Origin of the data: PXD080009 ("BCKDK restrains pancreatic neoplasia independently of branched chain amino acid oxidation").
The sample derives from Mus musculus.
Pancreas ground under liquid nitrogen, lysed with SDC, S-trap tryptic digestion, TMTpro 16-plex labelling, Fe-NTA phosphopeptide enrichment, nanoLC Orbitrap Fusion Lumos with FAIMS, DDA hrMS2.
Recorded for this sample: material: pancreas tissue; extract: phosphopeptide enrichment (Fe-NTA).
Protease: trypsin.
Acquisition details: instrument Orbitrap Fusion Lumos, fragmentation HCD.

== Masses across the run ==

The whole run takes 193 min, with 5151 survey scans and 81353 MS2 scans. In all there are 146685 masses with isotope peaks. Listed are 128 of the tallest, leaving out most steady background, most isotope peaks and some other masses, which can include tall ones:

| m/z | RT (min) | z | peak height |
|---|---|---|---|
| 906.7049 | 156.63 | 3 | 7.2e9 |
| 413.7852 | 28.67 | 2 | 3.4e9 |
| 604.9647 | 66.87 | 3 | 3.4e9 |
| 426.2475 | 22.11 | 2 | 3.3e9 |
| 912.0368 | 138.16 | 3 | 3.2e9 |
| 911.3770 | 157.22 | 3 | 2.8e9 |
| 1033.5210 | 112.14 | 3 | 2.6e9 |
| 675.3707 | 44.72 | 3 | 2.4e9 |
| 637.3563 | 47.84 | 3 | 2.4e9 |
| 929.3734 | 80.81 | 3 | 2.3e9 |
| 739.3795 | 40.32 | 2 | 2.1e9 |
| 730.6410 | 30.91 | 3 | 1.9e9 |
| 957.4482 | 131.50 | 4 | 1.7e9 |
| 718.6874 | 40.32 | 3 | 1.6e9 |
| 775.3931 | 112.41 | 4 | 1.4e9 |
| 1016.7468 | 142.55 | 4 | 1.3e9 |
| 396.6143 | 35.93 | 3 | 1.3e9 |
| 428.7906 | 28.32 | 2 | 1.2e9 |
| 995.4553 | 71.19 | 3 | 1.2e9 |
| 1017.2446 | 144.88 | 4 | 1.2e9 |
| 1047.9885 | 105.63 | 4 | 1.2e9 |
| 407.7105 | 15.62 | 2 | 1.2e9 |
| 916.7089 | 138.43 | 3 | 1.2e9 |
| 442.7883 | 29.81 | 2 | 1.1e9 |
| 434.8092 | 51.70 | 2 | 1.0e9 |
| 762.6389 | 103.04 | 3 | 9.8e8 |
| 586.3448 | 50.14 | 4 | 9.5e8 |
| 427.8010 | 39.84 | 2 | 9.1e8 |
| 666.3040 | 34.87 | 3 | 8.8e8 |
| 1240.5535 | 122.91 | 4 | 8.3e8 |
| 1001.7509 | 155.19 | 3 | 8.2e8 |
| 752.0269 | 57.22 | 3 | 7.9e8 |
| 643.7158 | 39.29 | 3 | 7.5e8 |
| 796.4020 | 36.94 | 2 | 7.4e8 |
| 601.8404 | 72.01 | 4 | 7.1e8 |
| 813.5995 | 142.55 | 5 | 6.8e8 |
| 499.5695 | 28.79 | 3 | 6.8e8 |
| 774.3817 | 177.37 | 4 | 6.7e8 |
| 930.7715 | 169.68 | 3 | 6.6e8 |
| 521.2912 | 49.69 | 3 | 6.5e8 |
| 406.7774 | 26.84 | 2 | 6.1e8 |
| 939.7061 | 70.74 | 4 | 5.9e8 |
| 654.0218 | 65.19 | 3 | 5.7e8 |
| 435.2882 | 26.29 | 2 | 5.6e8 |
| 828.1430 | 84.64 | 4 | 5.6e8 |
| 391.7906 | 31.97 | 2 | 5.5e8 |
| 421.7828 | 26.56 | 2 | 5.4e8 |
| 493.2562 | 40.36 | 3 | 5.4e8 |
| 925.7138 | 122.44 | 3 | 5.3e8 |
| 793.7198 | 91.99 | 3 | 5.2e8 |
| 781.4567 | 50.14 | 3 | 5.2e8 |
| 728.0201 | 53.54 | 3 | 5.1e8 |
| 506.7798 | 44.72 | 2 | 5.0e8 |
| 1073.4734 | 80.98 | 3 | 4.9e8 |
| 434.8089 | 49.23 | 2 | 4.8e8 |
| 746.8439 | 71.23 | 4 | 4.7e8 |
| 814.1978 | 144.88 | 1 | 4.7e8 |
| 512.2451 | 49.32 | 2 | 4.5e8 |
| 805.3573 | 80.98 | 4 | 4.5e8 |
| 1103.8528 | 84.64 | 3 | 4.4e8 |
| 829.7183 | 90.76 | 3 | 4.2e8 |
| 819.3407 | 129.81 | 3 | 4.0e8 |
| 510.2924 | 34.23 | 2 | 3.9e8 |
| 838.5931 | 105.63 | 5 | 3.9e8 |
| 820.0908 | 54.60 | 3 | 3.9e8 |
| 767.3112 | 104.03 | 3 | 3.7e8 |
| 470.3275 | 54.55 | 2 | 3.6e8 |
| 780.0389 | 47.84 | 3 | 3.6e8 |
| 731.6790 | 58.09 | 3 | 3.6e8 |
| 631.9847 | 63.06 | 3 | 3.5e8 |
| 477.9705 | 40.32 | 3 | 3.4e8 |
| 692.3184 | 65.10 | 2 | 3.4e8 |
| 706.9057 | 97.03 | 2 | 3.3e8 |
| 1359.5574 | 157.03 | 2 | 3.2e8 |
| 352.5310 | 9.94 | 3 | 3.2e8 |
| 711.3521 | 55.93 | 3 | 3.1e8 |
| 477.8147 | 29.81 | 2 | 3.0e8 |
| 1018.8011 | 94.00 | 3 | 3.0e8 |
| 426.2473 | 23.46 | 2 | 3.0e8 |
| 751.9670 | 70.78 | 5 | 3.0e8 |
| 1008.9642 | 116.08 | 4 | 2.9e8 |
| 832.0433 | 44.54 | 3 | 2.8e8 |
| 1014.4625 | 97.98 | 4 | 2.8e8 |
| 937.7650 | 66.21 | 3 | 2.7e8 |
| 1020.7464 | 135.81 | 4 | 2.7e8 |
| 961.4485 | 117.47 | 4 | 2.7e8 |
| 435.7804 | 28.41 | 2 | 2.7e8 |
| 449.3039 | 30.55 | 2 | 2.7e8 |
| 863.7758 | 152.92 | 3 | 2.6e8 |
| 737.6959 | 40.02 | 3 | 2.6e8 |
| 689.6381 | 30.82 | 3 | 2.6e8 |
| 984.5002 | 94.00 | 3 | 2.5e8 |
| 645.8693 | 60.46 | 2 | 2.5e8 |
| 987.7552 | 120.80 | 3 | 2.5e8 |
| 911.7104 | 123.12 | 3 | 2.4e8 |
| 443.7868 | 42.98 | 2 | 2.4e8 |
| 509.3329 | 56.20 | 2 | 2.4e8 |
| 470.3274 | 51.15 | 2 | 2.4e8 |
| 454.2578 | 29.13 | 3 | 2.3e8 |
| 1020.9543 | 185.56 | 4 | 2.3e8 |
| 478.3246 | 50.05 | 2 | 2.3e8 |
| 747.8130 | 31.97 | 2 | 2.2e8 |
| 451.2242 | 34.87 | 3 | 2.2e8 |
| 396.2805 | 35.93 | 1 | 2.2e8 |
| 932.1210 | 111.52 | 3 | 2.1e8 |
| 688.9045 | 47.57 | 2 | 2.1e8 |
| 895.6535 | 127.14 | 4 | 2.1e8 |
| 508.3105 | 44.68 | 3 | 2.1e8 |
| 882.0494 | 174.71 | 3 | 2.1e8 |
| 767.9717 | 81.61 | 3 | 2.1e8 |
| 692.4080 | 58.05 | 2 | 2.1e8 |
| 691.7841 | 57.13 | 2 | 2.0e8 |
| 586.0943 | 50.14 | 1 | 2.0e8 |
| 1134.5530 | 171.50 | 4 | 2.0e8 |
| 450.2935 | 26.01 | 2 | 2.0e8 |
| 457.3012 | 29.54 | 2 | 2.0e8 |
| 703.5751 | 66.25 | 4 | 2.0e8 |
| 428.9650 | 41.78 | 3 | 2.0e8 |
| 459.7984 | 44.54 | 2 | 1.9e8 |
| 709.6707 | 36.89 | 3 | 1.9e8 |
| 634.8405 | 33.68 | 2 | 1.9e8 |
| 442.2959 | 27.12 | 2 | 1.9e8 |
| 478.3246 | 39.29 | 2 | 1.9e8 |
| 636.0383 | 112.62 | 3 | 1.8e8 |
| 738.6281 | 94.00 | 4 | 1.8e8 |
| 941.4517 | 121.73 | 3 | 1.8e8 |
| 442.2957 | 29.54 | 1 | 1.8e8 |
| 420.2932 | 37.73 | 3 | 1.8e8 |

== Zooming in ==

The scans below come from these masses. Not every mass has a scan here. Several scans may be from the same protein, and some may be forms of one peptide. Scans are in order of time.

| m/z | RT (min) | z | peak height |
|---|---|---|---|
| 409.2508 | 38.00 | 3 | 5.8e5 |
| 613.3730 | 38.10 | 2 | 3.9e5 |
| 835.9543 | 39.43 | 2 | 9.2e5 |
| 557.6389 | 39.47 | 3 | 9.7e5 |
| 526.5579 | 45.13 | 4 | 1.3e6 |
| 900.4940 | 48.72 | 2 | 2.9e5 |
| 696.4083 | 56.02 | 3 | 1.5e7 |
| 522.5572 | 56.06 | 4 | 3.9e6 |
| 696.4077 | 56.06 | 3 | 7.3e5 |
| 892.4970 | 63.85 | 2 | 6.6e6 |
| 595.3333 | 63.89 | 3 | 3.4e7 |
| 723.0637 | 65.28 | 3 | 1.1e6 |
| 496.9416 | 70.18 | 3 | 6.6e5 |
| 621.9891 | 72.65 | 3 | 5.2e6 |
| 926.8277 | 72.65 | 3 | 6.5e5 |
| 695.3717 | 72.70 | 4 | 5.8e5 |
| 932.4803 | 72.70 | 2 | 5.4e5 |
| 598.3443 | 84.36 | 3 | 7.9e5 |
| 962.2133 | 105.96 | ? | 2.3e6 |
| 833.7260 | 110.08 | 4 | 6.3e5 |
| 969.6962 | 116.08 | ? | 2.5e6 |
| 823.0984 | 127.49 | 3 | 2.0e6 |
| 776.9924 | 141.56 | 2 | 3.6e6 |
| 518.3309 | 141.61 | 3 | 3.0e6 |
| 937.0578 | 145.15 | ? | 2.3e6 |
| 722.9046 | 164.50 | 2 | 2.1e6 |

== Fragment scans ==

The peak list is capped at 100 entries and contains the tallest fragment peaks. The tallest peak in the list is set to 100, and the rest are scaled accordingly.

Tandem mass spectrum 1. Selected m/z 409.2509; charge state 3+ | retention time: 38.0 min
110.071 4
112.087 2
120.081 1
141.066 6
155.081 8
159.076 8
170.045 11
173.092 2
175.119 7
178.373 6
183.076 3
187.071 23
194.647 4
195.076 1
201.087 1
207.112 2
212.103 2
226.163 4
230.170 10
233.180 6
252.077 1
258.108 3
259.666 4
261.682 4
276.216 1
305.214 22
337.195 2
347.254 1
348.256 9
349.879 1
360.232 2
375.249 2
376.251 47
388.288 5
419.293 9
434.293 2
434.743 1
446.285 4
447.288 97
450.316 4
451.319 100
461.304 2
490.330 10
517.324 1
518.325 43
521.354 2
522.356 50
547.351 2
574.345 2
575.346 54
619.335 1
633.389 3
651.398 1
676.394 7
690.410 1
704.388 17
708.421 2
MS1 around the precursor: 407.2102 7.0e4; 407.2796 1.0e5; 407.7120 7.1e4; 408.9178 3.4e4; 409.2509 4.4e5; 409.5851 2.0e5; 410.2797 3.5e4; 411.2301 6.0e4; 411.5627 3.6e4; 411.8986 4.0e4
Ions assigned:
159.076: internal GE-CO
173.092: internal EA-CO
183.076: internal EA-H2O
187.071: internal GE
201.087: internal EA
226.163: y1^2+
258.108: internal AGE
261.682: y2^2+
305.214: whole tag
348.256: a1
376.251: b1
419.293: a2
434.293: y1-NH3
447.288: b2
451.319: y1
490.330: a3
518.325: b3
522.356: y2
547.351: a4
575.346: b4
633.389: y3-H2O
651.398: y3
676.394: a5
690.410: y4-H2O
704.388: b5
708.421: y4
Ranking:
1) [+304.2071]-AAAGEAK[+304.2071], very strong, 99%
Protein: Ribosome-binding protein 1 (Rrbp1, Q99PL5)

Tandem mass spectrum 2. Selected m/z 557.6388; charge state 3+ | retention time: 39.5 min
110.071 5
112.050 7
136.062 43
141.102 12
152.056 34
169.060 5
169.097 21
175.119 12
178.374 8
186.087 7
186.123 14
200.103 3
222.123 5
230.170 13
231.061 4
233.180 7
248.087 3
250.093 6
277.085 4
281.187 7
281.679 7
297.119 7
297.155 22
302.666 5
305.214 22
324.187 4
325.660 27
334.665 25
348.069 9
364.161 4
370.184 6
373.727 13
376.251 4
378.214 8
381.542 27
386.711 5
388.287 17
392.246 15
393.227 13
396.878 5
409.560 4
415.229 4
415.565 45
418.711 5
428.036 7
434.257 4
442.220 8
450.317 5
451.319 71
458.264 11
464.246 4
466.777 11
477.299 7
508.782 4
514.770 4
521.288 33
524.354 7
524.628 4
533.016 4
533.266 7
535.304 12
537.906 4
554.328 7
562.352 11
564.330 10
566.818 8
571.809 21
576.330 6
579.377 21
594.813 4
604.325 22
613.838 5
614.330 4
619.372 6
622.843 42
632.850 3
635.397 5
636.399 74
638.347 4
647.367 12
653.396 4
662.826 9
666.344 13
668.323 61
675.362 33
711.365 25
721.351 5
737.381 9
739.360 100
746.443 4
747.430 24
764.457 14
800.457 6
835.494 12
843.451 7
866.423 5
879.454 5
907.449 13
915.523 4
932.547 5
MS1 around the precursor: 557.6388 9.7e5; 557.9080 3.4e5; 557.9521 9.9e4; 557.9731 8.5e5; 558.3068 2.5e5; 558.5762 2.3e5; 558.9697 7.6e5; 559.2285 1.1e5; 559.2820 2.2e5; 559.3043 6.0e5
Ions assigned:
281.679: y2-NH3^2+
297.155: internal PAQ
305.214: whole tag
392.246: b1
451.319: y1
458.264: y6-NH3^2+
466.777: y6^2+
521.288: b2
562.352: y2-NH3
579.377: y2
604.325: b3-CH4SO
619.372: y3-NH3
636.399: y3
668.323: b3
675.362: b4-CH4SO
711.365: a4
721.351: b4-H2O
739.360: b4
746.443: y4-H2O
747.430: y4-NH3
764.457: y4
835.494: y5
843.451: b6-CH4SO
879.454: a6
907.449: b6
915.523: y6-NH3
932.547: y6
Ranking:
1) [+304.2071]-SEM[+15.9949]APAQGQK[+304.2071], very strong, 99%
Protein: Ribosome-binding protein 1 (Rrbp1, Q99PL5)

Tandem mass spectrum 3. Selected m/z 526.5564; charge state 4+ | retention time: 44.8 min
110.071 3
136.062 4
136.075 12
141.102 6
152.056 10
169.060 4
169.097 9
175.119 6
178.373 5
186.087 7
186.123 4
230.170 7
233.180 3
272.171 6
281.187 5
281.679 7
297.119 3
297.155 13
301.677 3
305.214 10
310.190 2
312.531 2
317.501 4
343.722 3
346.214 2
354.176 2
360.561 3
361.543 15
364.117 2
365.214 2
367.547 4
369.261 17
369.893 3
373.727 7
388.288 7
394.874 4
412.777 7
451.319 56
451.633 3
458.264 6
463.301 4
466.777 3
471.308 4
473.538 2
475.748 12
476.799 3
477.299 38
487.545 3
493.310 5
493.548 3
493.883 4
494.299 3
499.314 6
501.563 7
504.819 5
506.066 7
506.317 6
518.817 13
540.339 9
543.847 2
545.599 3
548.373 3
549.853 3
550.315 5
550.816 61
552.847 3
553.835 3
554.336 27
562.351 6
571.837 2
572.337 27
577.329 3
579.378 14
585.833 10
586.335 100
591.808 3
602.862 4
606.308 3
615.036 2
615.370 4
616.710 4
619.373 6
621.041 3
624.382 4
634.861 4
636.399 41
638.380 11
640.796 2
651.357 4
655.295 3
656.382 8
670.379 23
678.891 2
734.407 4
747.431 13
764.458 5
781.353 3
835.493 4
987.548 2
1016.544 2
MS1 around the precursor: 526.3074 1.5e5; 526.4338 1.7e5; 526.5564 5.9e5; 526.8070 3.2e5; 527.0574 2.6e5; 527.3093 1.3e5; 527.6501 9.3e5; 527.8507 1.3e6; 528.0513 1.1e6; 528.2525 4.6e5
Against scan 2, this peptide measures about 432.30 Da heavier. Recurring here: that scan's y1, y2, y3, y4, y5 and y6^2+.
Ions assigned:
141.102: internal AP-CO
169.097: internal AP
186.087: internal QG
281.679: y2-NH3^2+
297.155: internal PAQ
305.214: whole tag
310.190: y3-NH3^2+
354.176: internal PAQG
364.117: internal SEM[+15.9949]
369.261: b1^2+
412.777: b2^2+
451.319: y1
458.264: y6-NH3^2+
466.777: y6^2+
477.299: b3^2+
550.816: b4^2+
562.351: y2-NH3
577.329: b5-H2O^2+
579.378: y2
586.335: b5^2+
619.373: y3-NH3
634.861: b6^2+
636.399: y3
670.379: b7^2+
734.407: b8^2+
747.431: y4-NH3
764.458: y4
835.493: y5
Ranking:
1) [+304.2071]-K[+304.2071]SEM[+15.9949]APAQGQK[+304.2071], very strong, 99%
Protein: Ribosome-binding protein 1 (Rrbp1, Q99PL5)

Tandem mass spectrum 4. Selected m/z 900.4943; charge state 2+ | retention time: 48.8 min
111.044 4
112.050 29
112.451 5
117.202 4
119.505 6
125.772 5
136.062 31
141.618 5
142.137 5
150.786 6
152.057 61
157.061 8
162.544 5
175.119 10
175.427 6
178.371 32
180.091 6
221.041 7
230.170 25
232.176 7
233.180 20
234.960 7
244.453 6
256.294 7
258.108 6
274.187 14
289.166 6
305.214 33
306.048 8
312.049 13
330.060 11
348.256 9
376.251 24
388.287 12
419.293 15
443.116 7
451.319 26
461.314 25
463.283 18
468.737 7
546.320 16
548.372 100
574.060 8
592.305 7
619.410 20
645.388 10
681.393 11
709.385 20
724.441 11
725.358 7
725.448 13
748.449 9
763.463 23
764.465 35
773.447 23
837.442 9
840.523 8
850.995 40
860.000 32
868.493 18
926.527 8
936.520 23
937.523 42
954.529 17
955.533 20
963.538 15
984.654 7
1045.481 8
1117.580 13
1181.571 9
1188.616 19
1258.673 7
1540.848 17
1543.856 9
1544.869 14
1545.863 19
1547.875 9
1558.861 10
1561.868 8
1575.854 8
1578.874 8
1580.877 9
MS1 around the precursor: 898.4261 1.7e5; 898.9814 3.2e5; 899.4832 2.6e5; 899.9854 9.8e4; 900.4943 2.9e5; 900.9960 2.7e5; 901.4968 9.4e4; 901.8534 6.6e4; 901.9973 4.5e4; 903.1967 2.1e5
Ions assigned:
305.214: whole tag
348.256: a1
376.251: b1
451.319: y1
463.283: b2
546.320: b3-CH4SO
548.372: y2
592.305: b3-H2O
619.410: y3
645.388: b4-CH4SO
681.393: a4
709.385: b4
748.449: y4
773.447: b5-CH4SO
837.442: b5
868.493: parent-CH4SO^2+
963.538: y6
1117.580: b8-CH4SO
1181.571: b8
1188.616: b9-CH4SO
Ranking:
1) [+304.2071]-ASM[+15.9949]VQSQEAPK[+304.2071], very strong, 99%
Protein: Ribosome-binding protein 1 (Rrbp1, Q99PL5)

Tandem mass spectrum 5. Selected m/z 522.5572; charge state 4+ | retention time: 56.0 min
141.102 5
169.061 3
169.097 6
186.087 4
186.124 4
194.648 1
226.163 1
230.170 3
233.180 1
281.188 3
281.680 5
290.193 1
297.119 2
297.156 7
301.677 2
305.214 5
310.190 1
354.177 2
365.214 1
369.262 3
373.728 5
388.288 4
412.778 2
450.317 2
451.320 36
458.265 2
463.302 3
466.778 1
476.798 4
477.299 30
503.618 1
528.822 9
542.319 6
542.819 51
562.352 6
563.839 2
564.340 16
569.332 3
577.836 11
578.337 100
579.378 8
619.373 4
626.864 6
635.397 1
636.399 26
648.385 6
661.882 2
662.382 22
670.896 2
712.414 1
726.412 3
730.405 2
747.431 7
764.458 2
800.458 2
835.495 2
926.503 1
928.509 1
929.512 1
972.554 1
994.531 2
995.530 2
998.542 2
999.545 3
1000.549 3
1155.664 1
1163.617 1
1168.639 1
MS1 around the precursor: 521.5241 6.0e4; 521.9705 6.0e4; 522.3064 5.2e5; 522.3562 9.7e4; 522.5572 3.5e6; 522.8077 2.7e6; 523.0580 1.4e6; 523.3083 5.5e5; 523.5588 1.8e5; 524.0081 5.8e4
Relative to scan 3, this peptide measures about 16.00 Da lighter. The peaks in common include scan 3's b2^2+, b3^2+, y1, y2, y3, y4, y5 and y6^2+. Shifted by that mass, divided by the ion's charge: scan 3's b4^2+ to 542.819, b5^2+ to 578.337, b6^2+ to 626.864, b7^2+ to 662.382, b8^2+ to 726.412.
Ions assigned:
141.102: internal AP-CO
169.097: internal AP
186.087: internal QG
226.163: y1^2+
281.680: y2-NH3^2+
290.193: y2^2+
297.156: internal PAQ
305.214: whole tag
310.190: y3-NH3^2+
354.177: internal PAQG
369.262: b1^2+
412.778: b2^2+
451.320: y1
458.265: y6-NH3^2+
466.778: y6^2+
477.299: b3^2+
542.819: b4^2+
562.352: y2-NH3
569.332: b5-H2O^2+
578.337: b5^2+
579.378: y2
619.373: y3-NH3
626.864: b6^2+
636.399: y3
662.382: b7^2+
726.412: b8^2+
747.431: y4-NH3
764.458: y4
835.495: y5
1155.664: b5
Ranking:
1) [+304.2071]-K[+304.2071]SEMAPAQGQK[+304.2071], very strong, 99%
Protein: Ribosome-binding protein 1 (Rrbp1, Q99PL5)

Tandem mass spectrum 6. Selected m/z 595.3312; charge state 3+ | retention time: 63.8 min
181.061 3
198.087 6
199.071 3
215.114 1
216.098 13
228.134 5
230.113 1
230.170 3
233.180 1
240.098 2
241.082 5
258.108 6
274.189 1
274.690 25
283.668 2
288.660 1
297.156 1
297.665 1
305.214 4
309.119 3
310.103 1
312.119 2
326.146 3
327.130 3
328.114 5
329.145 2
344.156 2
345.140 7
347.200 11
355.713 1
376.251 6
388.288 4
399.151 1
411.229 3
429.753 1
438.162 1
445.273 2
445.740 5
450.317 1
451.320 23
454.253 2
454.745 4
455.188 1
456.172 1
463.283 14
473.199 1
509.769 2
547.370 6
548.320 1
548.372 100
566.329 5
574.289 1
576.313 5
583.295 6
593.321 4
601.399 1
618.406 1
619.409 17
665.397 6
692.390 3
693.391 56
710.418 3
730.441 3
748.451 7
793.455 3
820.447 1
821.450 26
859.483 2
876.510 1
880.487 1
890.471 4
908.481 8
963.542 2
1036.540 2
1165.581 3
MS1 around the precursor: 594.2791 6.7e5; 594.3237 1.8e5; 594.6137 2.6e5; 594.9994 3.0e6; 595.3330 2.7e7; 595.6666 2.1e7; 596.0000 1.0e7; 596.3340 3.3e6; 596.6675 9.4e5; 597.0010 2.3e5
Compared with scan 4, this peptide measures about 16.00 Da lighter. Recurring here: scan 4's b1, b2, y1, y2, y3, y4 and y6. Moved by the same mass: that scan's b4 to 693.391, b5 to 821.450, b8 to 1165.581.
Ions assigned:
198.087: internal QS-H2O
216.098: internal QS
228.134: internal VQ
230.113: internal QE-CO
240.098: internal QE-H2O
258.108: internal QE
274.690: y2^2+
305.214: whole tag
326.146: internal QSQ-H2O
327.130: internal SQE-H2O
329.145: internal QEA
344.156: internal QSQ
345.140: internal SQE
376.251: b1
429.753: y5-H2O^2+
445.273: b2-H2O
451.320: y1
463.283: b2
473.199: internal QSQE
548.372: y2
566.329: a3
576.313: b3-H2O
601.399: y3-H2O
619.409: y3
665.397: a4
693.391: b4
730.441: y4-H2O
748.451: y4
793.455: a5
821.450: b5
859.483: y5-NH3
876.510: y5
880.487: a6
890.471: b6-H2O
908.481: b6
963.542: y6
1036.540: b7
1165.581: b8
Ranking:
1) [+304.2071]-ASMVQSQEAPK[+304.2071], very strong, 99%
Protein: Ribosome-binding protein 1 (Rrbp1, Q99PL5)

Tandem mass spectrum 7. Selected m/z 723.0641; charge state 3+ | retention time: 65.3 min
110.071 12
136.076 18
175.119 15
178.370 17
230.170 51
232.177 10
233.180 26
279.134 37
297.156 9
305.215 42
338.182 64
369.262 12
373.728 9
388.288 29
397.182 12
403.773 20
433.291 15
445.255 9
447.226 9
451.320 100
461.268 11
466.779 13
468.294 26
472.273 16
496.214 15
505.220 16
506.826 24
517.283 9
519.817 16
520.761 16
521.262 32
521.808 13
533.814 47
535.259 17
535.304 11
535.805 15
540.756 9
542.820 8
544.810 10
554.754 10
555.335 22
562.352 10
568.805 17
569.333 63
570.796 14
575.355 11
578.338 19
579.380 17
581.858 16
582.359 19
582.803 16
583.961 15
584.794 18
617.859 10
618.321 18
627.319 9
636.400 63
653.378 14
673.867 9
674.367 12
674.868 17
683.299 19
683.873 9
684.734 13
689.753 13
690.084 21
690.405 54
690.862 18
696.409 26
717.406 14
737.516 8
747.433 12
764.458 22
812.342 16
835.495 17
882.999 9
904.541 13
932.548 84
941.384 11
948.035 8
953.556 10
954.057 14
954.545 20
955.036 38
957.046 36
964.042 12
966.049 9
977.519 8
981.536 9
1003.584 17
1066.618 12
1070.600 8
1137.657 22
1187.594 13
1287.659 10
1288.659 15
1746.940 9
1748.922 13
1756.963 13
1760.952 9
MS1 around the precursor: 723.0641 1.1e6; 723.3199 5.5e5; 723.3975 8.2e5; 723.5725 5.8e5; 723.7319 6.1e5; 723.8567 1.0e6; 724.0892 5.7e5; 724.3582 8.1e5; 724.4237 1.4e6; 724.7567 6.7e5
Against scan 5, the neutral mass is about 79.97 Da heavier. The peaks in common include that scan's b1^2+, y1, y2, y3, y4, y5 and y6^2+. Shifted by that mass, divided by the ion's charge: scan 5's b3^2+ to 517.283, b4^2+ to 582.803, b5^2+ to 618.321.
Ions assigned:
297.156: internal PAQ
305.215: whole tag
369.262: b1^2+
403.773: b2-H3PO4^2+
451.320: y1
466.779: y6^2+
468.294: b3-H3PO4^2+
517.283: b3^2+
533.814: b4-H3PO4^2+
562.352: y2-NH3
569.333: b5-H3PO4^2+
579.380: y2
582.803: b4^2+
617.859: b6-H3PO4^2+
618.321: b5^2+
636.400: y3
653.378: b7-H3PO4^2+
690.405: parent-H3PO4^3+
717.406: b8-H3PO4^2+
737.516: b1
747.433: y4-NH3
764.458: y4
835.495: y5
932.548: y6
1003.584: y7
1066.618: b4-H3PO4
1137.657: b5-H3PO4
Ranking:
1) [+304.2071]-K[+304.2071]S[+79.9663]EMAPAQGQK[+304.2071], very strong, 99%
Protein: Ribosome-binding protein 1 (Rrbp1, Q99PL5)

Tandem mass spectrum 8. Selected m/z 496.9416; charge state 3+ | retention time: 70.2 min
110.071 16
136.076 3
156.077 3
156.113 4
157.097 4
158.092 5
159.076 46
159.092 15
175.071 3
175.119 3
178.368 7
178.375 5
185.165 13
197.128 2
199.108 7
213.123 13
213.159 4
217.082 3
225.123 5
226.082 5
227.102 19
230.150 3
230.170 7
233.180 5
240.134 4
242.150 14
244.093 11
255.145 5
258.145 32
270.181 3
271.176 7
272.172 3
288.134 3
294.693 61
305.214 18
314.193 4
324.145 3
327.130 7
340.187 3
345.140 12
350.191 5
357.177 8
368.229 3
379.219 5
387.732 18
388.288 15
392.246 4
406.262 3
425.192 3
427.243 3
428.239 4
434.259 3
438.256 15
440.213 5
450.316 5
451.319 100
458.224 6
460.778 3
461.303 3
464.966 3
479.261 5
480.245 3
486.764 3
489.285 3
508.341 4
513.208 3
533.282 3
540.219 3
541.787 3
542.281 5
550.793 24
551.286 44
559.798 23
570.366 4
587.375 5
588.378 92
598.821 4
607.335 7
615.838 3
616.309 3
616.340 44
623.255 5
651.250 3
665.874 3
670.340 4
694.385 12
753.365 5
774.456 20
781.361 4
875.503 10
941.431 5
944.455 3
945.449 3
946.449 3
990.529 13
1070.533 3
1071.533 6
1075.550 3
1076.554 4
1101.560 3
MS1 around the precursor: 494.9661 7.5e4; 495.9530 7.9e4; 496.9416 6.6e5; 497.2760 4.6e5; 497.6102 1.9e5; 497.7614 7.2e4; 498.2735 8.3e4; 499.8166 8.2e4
Ions assigned:
110.071: immonium H
157.097: internal GV
159.076: b2
159.092: immonium W
185.165: internal VI-CO
213.159: internal VI
217.082: internal DT
230.150: a3
240.134: b3-H2O
242.150: internal IQ
244.093: internal QD
258.145: b3
270.181: internal GVI
288.134: internal TW
294.693: y2^2+
305.214: whole tag
324.145: internal WH
327.130: internal QDT-H2O
345.140: internal QDT
357.177: internal IQD
379.219: y3-NH3^2+
387.732: y3^2+
425.192: internal TWH
438.256: y4^2+
451.319: y1
458.224: internal IQDT
486.764: y5-H2O^2+
540.219: internal DTWH
550.793: y6-H2O^2+
551.286: y6-NH3^2+
559.798: y6^2+
570.366: y2-H2O
588.378: y2
607.335: y7-H2O^2+
616.340: y7^2+
665.874: y8^2+
694.385: y9^2+
774.456: y3
875.503: y4
990.529: y5
1101.560: y6-NH3
Ranking:
1) TGVIQDTWHK[+304.2071], very strong, 99%
Protein: Ribosome-binding protein 1 (Rrbp1, Q99PL5)

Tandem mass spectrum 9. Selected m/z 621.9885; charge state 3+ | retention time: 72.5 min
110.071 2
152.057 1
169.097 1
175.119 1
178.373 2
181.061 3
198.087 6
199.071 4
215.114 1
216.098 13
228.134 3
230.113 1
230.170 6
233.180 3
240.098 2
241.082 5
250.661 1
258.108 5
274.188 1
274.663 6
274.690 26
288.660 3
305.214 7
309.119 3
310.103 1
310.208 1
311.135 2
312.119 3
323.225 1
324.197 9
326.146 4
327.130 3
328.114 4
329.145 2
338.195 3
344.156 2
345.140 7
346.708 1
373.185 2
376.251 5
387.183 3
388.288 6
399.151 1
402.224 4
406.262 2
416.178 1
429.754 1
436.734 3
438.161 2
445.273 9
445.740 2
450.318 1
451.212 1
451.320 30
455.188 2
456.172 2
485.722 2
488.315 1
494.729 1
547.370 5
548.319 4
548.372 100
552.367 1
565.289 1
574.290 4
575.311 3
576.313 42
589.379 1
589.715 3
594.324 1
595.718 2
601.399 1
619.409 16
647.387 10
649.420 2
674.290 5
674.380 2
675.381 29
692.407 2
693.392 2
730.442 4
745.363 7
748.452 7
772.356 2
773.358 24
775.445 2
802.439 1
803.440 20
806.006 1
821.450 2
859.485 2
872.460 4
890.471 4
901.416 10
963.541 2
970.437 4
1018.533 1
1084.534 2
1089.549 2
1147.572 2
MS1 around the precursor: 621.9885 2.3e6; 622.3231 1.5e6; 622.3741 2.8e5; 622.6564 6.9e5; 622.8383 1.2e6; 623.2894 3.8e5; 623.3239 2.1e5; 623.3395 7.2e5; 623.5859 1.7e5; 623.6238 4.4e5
Compared with scan 6, this peptide measures about 79.97 Da heavier. Recurring here: scan 6's b1, y1, y2, y2^2+, y3, y4 and y6. Moved by the same mass: scan 6's b4 to 773.358, b5 to 901.416.
Ions assigned:
169.097: internal AP
198.087: internal QS-H2O
216.098: internal QS
228.134: internal VQ
230.113: internal QE-CO
240.098: internal QE-H2O
258.108: internal QE
274.690: y2^2+
305.214: whole tag
310.208: y3^2+
311.135: internal QEA-H2O
326.146: internal QSQ-H2O
327.130: internal SQE-H2O
329.145: internal QEA
344.156: internal QSQ
345.140: internal SQE
376.251: b1
416.178: internal SQEA
429.754: y5-H2O^2+
445.273: b2-H3PO4
451.320: y1
548.372: y2
576.313: b3-H3PO4
601.399: y3-H2O
619.409: y3
674.290: b3
675.381: b4-H3PO4
730.442: y4-H2O
745.363: a4
748.452: y4
773.358: b4
803.440: b5-H3PO4
859.485: y5-NH3
890.471: b6-H3PO4
901.416: b5
963.541: y6
970.437: b6-H2O
1018.533: b7-H3PO4
1147.572: b8-H3PO4
Ranking:
1) [+304.2071]-AS[+79.9663]MVQSQEAPK[+304.2071], very strong, 99%
Protein: Ribosome-binding protein 1 (Rrbp1, Q99PL5)

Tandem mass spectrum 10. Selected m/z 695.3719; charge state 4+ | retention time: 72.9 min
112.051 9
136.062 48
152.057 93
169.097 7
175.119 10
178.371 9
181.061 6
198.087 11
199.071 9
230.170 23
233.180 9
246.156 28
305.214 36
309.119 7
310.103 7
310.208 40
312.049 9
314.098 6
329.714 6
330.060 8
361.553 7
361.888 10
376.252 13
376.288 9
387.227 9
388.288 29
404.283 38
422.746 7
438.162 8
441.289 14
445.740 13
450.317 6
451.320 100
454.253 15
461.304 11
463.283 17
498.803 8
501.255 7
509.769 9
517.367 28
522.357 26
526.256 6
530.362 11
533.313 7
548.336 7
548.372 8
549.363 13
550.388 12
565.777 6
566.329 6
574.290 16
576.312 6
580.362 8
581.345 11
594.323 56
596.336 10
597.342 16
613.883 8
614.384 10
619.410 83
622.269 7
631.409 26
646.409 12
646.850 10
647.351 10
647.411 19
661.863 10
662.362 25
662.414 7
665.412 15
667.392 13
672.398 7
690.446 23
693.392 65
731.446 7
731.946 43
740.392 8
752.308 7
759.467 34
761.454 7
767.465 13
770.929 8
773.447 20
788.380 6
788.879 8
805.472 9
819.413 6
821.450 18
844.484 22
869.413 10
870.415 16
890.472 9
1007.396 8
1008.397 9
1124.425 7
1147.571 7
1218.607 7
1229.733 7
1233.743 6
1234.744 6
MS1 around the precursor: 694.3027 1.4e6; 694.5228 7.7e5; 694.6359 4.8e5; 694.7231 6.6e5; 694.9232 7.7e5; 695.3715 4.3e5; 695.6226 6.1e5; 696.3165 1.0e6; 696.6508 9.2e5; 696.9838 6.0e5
Relative to scan 9, this peptide measures about 914.51 Da heavier. Recurring here: scan 9's b1 and y1. Shifted by that mass, divided by the ion's charge: scan 9's y2^2+ to 731.946 (y8^2+ here), y3^2+ to 767.465 (y9^2+ here).
Ions assigned:
305.214: whole tag
310.208: y3^2+
376.252: b1
451.320: y1
463.283: b2
522.357: y2
566.329: a3
576.312: b3-H2O
594.323: b3
619.410: y3
690.446: y4
693.392: b4
731.946: y8^2+
767.465: y9^2+
773.447: internal PK[+304.2071]QD
805.472: y5
821.450: b5
844.484: internal PK[+304.2071]QDA
890.472: b6-H3PO4
1147.571: b8-H3PO4
1218.607: b9-H3PO4
Ranking:
1) [+304.2071]-ASMVQS[+79.9663]QEAPK[+304.2071]QDAPAK[+304.2071], very strong, 99%
Protein: Ribosome-binding protein 1 (Rrbp1, Q99PL5)

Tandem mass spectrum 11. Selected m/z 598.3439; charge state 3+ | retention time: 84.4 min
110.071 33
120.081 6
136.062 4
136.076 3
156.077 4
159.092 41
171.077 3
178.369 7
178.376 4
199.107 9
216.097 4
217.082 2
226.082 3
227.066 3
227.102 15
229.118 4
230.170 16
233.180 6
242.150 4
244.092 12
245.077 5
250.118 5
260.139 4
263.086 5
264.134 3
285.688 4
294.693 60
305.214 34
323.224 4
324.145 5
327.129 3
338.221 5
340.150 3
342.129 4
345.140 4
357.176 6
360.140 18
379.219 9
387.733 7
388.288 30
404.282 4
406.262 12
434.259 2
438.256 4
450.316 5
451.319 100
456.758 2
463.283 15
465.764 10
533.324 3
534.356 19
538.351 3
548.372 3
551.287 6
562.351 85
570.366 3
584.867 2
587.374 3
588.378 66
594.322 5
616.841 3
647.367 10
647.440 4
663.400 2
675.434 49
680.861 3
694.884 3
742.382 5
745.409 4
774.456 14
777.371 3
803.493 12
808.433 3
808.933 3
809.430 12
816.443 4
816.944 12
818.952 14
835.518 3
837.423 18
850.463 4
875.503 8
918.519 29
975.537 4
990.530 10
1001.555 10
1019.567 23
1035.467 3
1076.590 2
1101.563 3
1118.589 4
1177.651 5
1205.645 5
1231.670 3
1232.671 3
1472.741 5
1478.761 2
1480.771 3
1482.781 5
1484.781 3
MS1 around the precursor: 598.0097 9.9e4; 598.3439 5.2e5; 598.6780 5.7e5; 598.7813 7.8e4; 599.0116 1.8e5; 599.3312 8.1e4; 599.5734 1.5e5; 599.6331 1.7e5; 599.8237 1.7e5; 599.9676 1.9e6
Compared with scan 8, this peptide measures about 304.21 Da heavier. The peaks in common include scan 8's y1, y2, y2^2+, y3, y3^2+, y4, y4^2+ and y5. Moved by the same mass: scan 8's b2 to 463.283, b3 to 562.351.
Ions assigned:
110.071: immonium H
159.092: immonium W
216.097: internal QD-CO
217.082: internal DT
242.150: internal IQ
244.092: internal QD
294.693: y2^2+
305.214: whole tag
324.145: internal WH
327.129: internal QDT-H2O
345.140: internal QDT
357.176: internal IQD
379.219: y3-NH3^2+
387.733: y3^2+
406.262: b1
438.256: y4^2+
451.319: y1
463.283: b2
534.356: a3
551.287: y6-NH3^2+
562.351: b3
570.366: y2-H2O
588.378: y2
647.440: a4
675.434: b4
774.456: y3
803.493: b5
875.503: y4
918.519: b6
990.530: y5
1001.555: b7-H2O
1019.567: b7
1101.563: y6-NH3
1118.589: y6
1177.651: a8
1205.645: b8
1231.670: y7
1232.671: y7 13C
Ranking:
1) [+304.2071]-TGVIQDTWHK[+304.2071], very strong, 99%
Protein: Ribosome-binding protein 1 (Rrbp1, Q99PL5)

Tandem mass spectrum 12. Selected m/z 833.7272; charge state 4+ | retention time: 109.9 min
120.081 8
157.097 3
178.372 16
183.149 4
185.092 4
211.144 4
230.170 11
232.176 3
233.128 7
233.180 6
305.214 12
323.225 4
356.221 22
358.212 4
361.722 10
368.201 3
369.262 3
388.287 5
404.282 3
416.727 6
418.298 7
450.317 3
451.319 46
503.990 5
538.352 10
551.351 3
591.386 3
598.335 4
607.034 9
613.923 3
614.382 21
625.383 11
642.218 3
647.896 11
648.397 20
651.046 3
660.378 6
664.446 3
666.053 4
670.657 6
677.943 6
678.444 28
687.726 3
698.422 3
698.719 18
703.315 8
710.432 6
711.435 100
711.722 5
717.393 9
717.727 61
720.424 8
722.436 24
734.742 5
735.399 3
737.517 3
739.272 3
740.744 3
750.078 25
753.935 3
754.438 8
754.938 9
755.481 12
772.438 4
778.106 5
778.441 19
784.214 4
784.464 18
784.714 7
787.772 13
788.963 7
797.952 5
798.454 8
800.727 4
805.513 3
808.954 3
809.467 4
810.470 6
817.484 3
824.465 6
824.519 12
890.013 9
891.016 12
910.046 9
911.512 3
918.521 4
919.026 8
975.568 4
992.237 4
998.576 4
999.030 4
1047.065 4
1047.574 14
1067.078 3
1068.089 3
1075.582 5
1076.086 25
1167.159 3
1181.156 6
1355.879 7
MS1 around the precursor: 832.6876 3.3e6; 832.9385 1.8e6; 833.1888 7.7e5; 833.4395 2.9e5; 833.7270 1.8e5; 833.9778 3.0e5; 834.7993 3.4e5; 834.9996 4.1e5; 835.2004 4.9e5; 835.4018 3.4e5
Ions assigned:
120.081: immonium F
183.149: internal PL-CO
211.144: internal PL
305.214: whole tag
356.221: y3^2+
358.212: internal PLF
369.262: b1^2+
451.319: y1
503.990: b6^3+
607.034: b9^3+
613.923: b3^2+
614.382: y2
642.218: internal PPDC[+57.0215]DG
660.378: b10^3+
678.444: b4^2+
698.719: b11^3+
711.435: y3
717.727: b12^3+
737.517: b1
750.078: b13^3+
755.481: b6^2+
787.772: b14^3+
824.519: y4
910.046: b9^2+
1047.574: b11^2+
1067.078: b12-H2O^2+
1076.086: b12^2+
1181.156: b14^2+
1355.879: b4
Ranking:
1) [+304.2071]-K[+304.2071]K[+304.2071]GEPGPPDC[+57.0215]DGPLFLPYK[+304.2071], very strong, 99%
Protein: Ribosome-binding protein 1 (Rrbp1, Q99PL5)

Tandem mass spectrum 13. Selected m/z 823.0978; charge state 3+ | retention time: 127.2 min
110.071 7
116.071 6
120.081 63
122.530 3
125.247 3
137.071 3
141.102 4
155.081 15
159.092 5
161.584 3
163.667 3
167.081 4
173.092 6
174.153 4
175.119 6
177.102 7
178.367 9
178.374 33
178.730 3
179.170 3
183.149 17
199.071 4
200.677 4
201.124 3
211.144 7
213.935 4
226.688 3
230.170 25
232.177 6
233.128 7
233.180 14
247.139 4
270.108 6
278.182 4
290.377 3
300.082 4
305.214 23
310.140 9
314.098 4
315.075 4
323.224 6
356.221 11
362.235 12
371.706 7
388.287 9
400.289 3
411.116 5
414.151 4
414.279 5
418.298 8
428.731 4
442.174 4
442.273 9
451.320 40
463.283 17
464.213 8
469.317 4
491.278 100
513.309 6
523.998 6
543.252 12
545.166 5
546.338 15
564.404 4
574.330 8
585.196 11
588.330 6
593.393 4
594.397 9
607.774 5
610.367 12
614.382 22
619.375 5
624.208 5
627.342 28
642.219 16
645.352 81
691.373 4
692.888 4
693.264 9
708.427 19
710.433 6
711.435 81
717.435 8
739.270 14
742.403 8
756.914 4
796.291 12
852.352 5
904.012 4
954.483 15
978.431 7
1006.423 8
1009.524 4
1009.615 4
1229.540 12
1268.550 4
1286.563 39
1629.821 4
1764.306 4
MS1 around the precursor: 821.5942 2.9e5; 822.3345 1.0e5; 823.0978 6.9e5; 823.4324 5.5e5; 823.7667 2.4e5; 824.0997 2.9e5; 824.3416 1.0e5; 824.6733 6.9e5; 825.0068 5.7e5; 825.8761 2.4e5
Against scan 12, this peptide measures about 864.61 Da lighter. Recurring here: scan 12's y1, y2, y3 and y3^2+. Shifted by that mass: that scan's b4 to 491.278 (b2 here).
Ions assigned:
120.081: immonium F
155.081: internal PG
183.149: internal PL-CO
211.144: internal PL
270.108: internal DGP
305.214: whole tag
310.140: internal PPD
356.221: y3^2+
362.235: b1
451.320: y1
463.283: a2
464.213: internal PGPPD
491.278: b2
545.166: internal PDC[+57.0215]DG
585.196: internal PPDC[+57.0215]D
588.330: b3
614.382: y2
627.342: b4-H2O
642.219: internal PPDC[+57.0215]DG
645.352: b4
711.435: y3
742.403: b5
954.483: b7
1229.540: b9
1268.550: b10-H2O
1286.563: b10
Ranking:
1) [+304.2071]-GEPGPPDC[+57.0215]DGPLFLPYK[+304.2071], very strong, 99%
Protein: Ribosome-binding protein 1 (Rrbp1, Q99PL5)

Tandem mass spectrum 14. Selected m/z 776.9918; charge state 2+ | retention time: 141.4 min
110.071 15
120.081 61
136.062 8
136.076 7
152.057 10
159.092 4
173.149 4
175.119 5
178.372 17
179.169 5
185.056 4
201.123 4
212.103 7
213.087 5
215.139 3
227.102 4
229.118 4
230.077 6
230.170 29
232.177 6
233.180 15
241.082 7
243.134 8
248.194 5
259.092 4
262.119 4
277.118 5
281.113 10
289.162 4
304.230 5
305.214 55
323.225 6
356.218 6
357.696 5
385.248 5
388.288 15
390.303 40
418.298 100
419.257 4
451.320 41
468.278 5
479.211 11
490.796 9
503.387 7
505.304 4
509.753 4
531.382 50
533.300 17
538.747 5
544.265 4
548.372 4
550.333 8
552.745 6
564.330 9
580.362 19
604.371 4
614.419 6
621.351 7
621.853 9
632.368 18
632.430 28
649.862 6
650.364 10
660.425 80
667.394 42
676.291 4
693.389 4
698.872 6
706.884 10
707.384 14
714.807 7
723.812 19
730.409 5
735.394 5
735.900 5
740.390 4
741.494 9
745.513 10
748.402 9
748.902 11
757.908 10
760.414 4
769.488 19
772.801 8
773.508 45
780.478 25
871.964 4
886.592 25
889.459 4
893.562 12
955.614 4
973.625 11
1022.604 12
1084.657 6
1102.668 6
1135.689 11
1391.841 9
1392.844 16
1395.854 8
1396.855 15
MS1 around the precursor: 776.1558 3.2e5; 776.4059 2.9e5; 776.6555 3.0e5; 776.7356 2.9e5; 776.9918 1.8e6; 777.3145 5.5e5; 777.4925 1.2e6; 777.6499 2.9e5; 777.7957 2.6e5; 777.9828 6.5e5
Ions assigned:
201.123: internal LS
215.139: internal IE-CO
243.134: internal IE
305.214: whole tag
356.218: internal IEI
390.303: a1
418.298: b1
451.320: y1
503.387: a2
531.382: b2
580.362: y2
632.430: a3
650.364: y3-NH3
660.425: b3
667.394: y3
745.513: a4
773.508: b4
780.478: y4
886.592: b5
893.562: y5
955.614: b6-H2O
973.625: b6
1022.604: y6
1084.657: b7-H2O
1102.668: b7
1135.689: y7
Ranking:
1) [+304.2071]-LIEILSEK[+304.2071], very strong, 99%
Protein: Ribosome-binding protein 1 (Rrbp1, Q99PL5)

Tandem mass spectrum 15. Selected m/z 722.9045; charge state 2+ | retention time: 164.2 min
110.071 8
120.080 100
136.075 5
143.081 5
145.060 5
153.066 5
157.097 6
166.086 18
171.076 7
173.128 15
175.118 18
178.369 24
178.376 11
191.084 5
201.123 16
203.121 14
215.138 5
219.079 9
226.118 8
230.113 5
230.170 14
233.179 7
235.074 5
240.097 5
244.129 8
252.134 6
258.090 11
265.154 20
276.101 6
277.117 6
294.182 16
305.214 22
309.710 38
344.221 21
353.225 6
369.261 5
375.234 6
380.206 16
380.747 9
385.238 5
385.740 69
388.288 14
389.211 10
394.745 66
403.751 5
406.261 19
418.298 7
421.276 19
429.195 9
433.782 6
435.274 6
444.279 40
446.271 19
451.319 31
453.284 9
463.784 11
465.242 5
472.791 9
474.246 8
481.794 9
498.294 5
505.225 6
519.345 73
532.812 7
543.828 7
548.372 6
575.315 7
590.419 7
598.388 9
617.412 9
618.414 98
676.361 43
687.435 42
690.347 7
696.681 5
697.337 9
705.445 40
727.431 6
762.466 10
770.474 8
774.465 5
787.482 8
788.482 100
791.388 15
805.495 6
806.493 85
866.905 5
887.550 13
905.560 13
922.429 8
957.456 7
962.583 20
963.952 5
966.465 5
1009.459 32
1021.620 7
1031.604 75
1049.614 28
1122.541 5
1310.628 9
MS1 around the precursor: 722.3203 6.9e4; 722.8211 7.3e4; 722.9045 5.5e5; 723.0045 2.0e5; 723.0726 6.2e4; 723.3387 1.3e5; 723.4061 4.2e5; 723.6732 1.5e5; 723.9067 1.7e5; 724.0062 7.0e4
Ions assigned:
120.080: immonium F
145.060: internal GS
157.097: internal VG
166.086: y1
173.128: internal TV-CO
191.084: internal SM-CO
201.123: internal TV
219.079: internal SM
226.118: internal VGS-H2O
244.129: internal VGS
258.090: internal GSM-H2O
265.154: y2
276.101: internal GSM
305.214: whole tag
406.261: b1
519.345: b2
590.419: a3
618.414: b3
687.435: b4-H2O
705.445: b4
788.482: b5-H2O
806.493: b5
887.550: b6-H2O
905.560: b6
962.583: b7
1021.620: a8
1031.604: b8-H2O
1049.614: b8
Ranking:
1) [+304.2071]-TLVSTVGSMVF, very strong, 99%
Protein: Ribosome-binding protein 1 (Rrbp1, Q99PL5)

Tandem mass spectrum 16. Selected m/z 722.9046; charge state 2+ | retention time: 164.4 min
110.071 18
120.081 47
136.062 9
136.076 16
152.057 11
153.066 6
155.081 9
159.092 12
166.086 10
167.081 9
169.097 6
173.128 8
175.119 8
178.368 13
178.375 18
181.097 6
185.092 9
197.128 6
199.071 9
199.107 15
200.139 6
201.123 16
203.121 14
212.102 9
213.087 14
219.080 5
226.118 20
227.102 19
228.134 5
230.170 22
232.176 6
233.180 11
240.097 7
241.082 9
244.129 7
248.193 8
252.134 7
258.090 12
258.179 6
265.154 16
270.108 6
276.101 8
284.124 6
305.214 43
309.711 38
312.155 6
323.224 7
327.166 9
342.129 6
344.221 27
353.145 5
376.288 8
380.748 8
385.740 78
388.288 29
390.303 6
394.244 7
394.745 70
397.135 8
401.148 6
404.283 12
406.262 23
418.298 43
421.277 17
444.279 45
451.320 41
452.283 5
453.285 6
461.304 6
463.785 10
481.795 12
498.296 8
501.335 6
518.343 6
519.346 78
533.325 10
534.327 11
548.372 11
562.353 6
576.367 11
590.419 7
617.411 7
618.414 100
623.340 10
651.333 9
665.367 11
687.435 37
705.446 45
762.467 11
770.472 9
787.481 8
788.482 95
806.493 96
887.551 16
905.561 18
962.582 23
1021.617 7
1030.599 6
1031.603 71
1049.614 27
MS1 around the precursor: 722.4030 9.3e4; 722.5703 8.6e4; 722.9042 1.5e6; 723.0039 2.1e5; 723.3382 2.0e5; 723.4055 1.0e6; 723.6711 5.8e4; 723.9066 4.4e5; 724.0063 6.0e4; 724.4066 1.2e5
The same precursor as scan 15 and at about the same time. Shared peaks include scan 15's b3, b4, b5, b6, b7, b8, y1 and y2.
Ions assigned:
120.081: immonium F
166.086: y1
226.118: internal VGS-H2O
244.129: internal VGS
258.090: internal GSM-H2O
265.154: y2
276.101: internal GSM
305.214: whole tag
406.262: b1
501.335: b2-H2O
519.346: b2
590.419: a3
618.414: b3
687.435: b4-H2O
705.446: b4
788.482: b5-H2O
806.493: b5
887.551: b6-H2O
905.561: b6
962.582: b7
1021.617: a8
1031.603: b8-H2O
1049.614: b8
Ranking:
1) [+304.2071]-TLVSTVGSMVF, very strong, 99%
Protein: Ribosome-binding protein 1 (Rrbp1, Q99PL5)

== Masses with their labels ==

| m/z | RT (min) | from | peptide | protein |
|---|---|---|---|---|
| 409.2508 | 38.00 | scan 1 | [+304.2071]-AAAGEAK[+304.2071] | Rrbp1 |
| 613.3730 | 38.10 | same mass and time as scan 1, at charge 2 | [+304.2071]-AAAGEAK[+304.2071] | Rrbp1 |
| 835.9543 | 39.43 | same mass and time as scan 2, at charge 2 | [+304.2071]-SEM[+15.9949]APAQGQK[+304.2071] | Rrbp1 |
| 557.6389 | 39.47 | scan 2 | [+304.2071]-SEM[+15.9949]APAQGQK[+304.2071] | Rrbp1 |
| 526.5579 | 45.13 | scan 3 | [+304.2071]-K[+304.2071]SEM[+15.9949]APAQGQK[+304.2071] | Rrbp1 |
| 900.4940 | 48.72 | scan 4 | [+304.2071]-ASM[+15.9949]VQSQEAPK[+304.2071] | Rrbp1 |
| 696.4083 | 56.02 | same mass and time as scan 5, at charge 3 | [+304.2071]-K[+304.2071]SEMAPAQGQK[+304.2071] | Rrbp1 |
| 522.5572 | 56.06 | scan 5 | [+304.2071]-K[+304.2071]SEMAPAQGQK[+304.2071] | Rrbp1 |
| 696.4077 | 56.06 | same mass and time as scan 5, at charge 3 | [+304.2071]-K[+304.2071]SEMAPAQGQK[+304.2071] | Rrbp1 |
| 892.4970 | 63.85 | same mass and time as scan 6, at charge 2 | [+304.2071]-ASMVQSQEAPK[+304.2071] | Rrbp1 |
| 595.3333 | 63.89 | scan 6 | [+304.2071]-ASMVQSQEAPK[+304.2071] | Rrbp1 |
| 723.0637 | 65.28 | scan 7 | [+304.2071]-K[+304.2071]S[+79.9663]EMAPAQGQK[+304.2071] | Rrbp1 |
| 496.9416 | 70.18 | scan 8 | TGVIQDTWHK[+304.2071] | Rrbp1 |
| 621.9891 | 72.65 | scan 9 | [+304.2071]-AS[+79.9663]MVQSQEAPK[+304.2071] | Rrbp1 |
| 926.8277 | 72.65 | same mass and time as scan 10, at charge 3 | [+304.2071]-ASMVQS[+79.9663]QEAPK[+304.2071]QDAPAK[+304.2071] | Rrbp1 |
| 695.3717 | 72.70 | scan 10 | [+304.2071]-ASMVQS[+79.9663]QEAPK[+304.2071]QDAPAK[+304.2071] | Rrbp1 |
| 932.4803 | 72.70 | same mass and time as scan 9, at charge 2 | [+304.2071]-AS[+79.9663]MVQSQEAPK[+304.2071] | Rrbp1 |
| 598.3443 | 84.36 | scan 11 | [+304.2071]-TGVIQDTWHK[+304.2071] | Rrbp1 |
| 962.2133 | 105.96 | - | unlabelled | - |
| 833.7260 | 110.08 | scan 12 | [+304.2071]-K[+304.2071]K[+304.2071]GEPGPPDC[+57.0215]DGPLFLPYK[+304.2071] | Rrbp1 |
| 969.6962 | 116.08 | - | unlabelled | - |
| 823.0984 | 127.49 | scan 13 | [+304.2071]-GEPGPPDC[+57.0215]DGPLFLPYK[+304.2071] | Rrbp1 |
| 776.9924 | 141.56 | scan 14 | [+304.2071]-LIEILSEK[+304.2071] | Rrbp1 |
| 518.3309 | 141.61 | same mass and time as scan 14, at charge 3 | [+304.2071]-LIEILSEK[+304.2071] | Rrbp1 |
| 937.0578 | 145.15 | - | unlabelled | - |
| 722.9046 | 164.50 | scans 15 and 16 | [+304.2071]-TLVSTVGSMVF | Rrbp1 |

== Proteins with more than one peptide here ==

- Scans 1, 2, 3, 4, 5, 6, 7, 8, 9, 10, 11, 12, 13, 14, 15 and 16: 10 peptides of Ribosome-binding protein 1 (Rrbp1, Q99PL5). These scans cover residues 802-829, 836-865, 873-890 and 940-946 of its 1605 residues.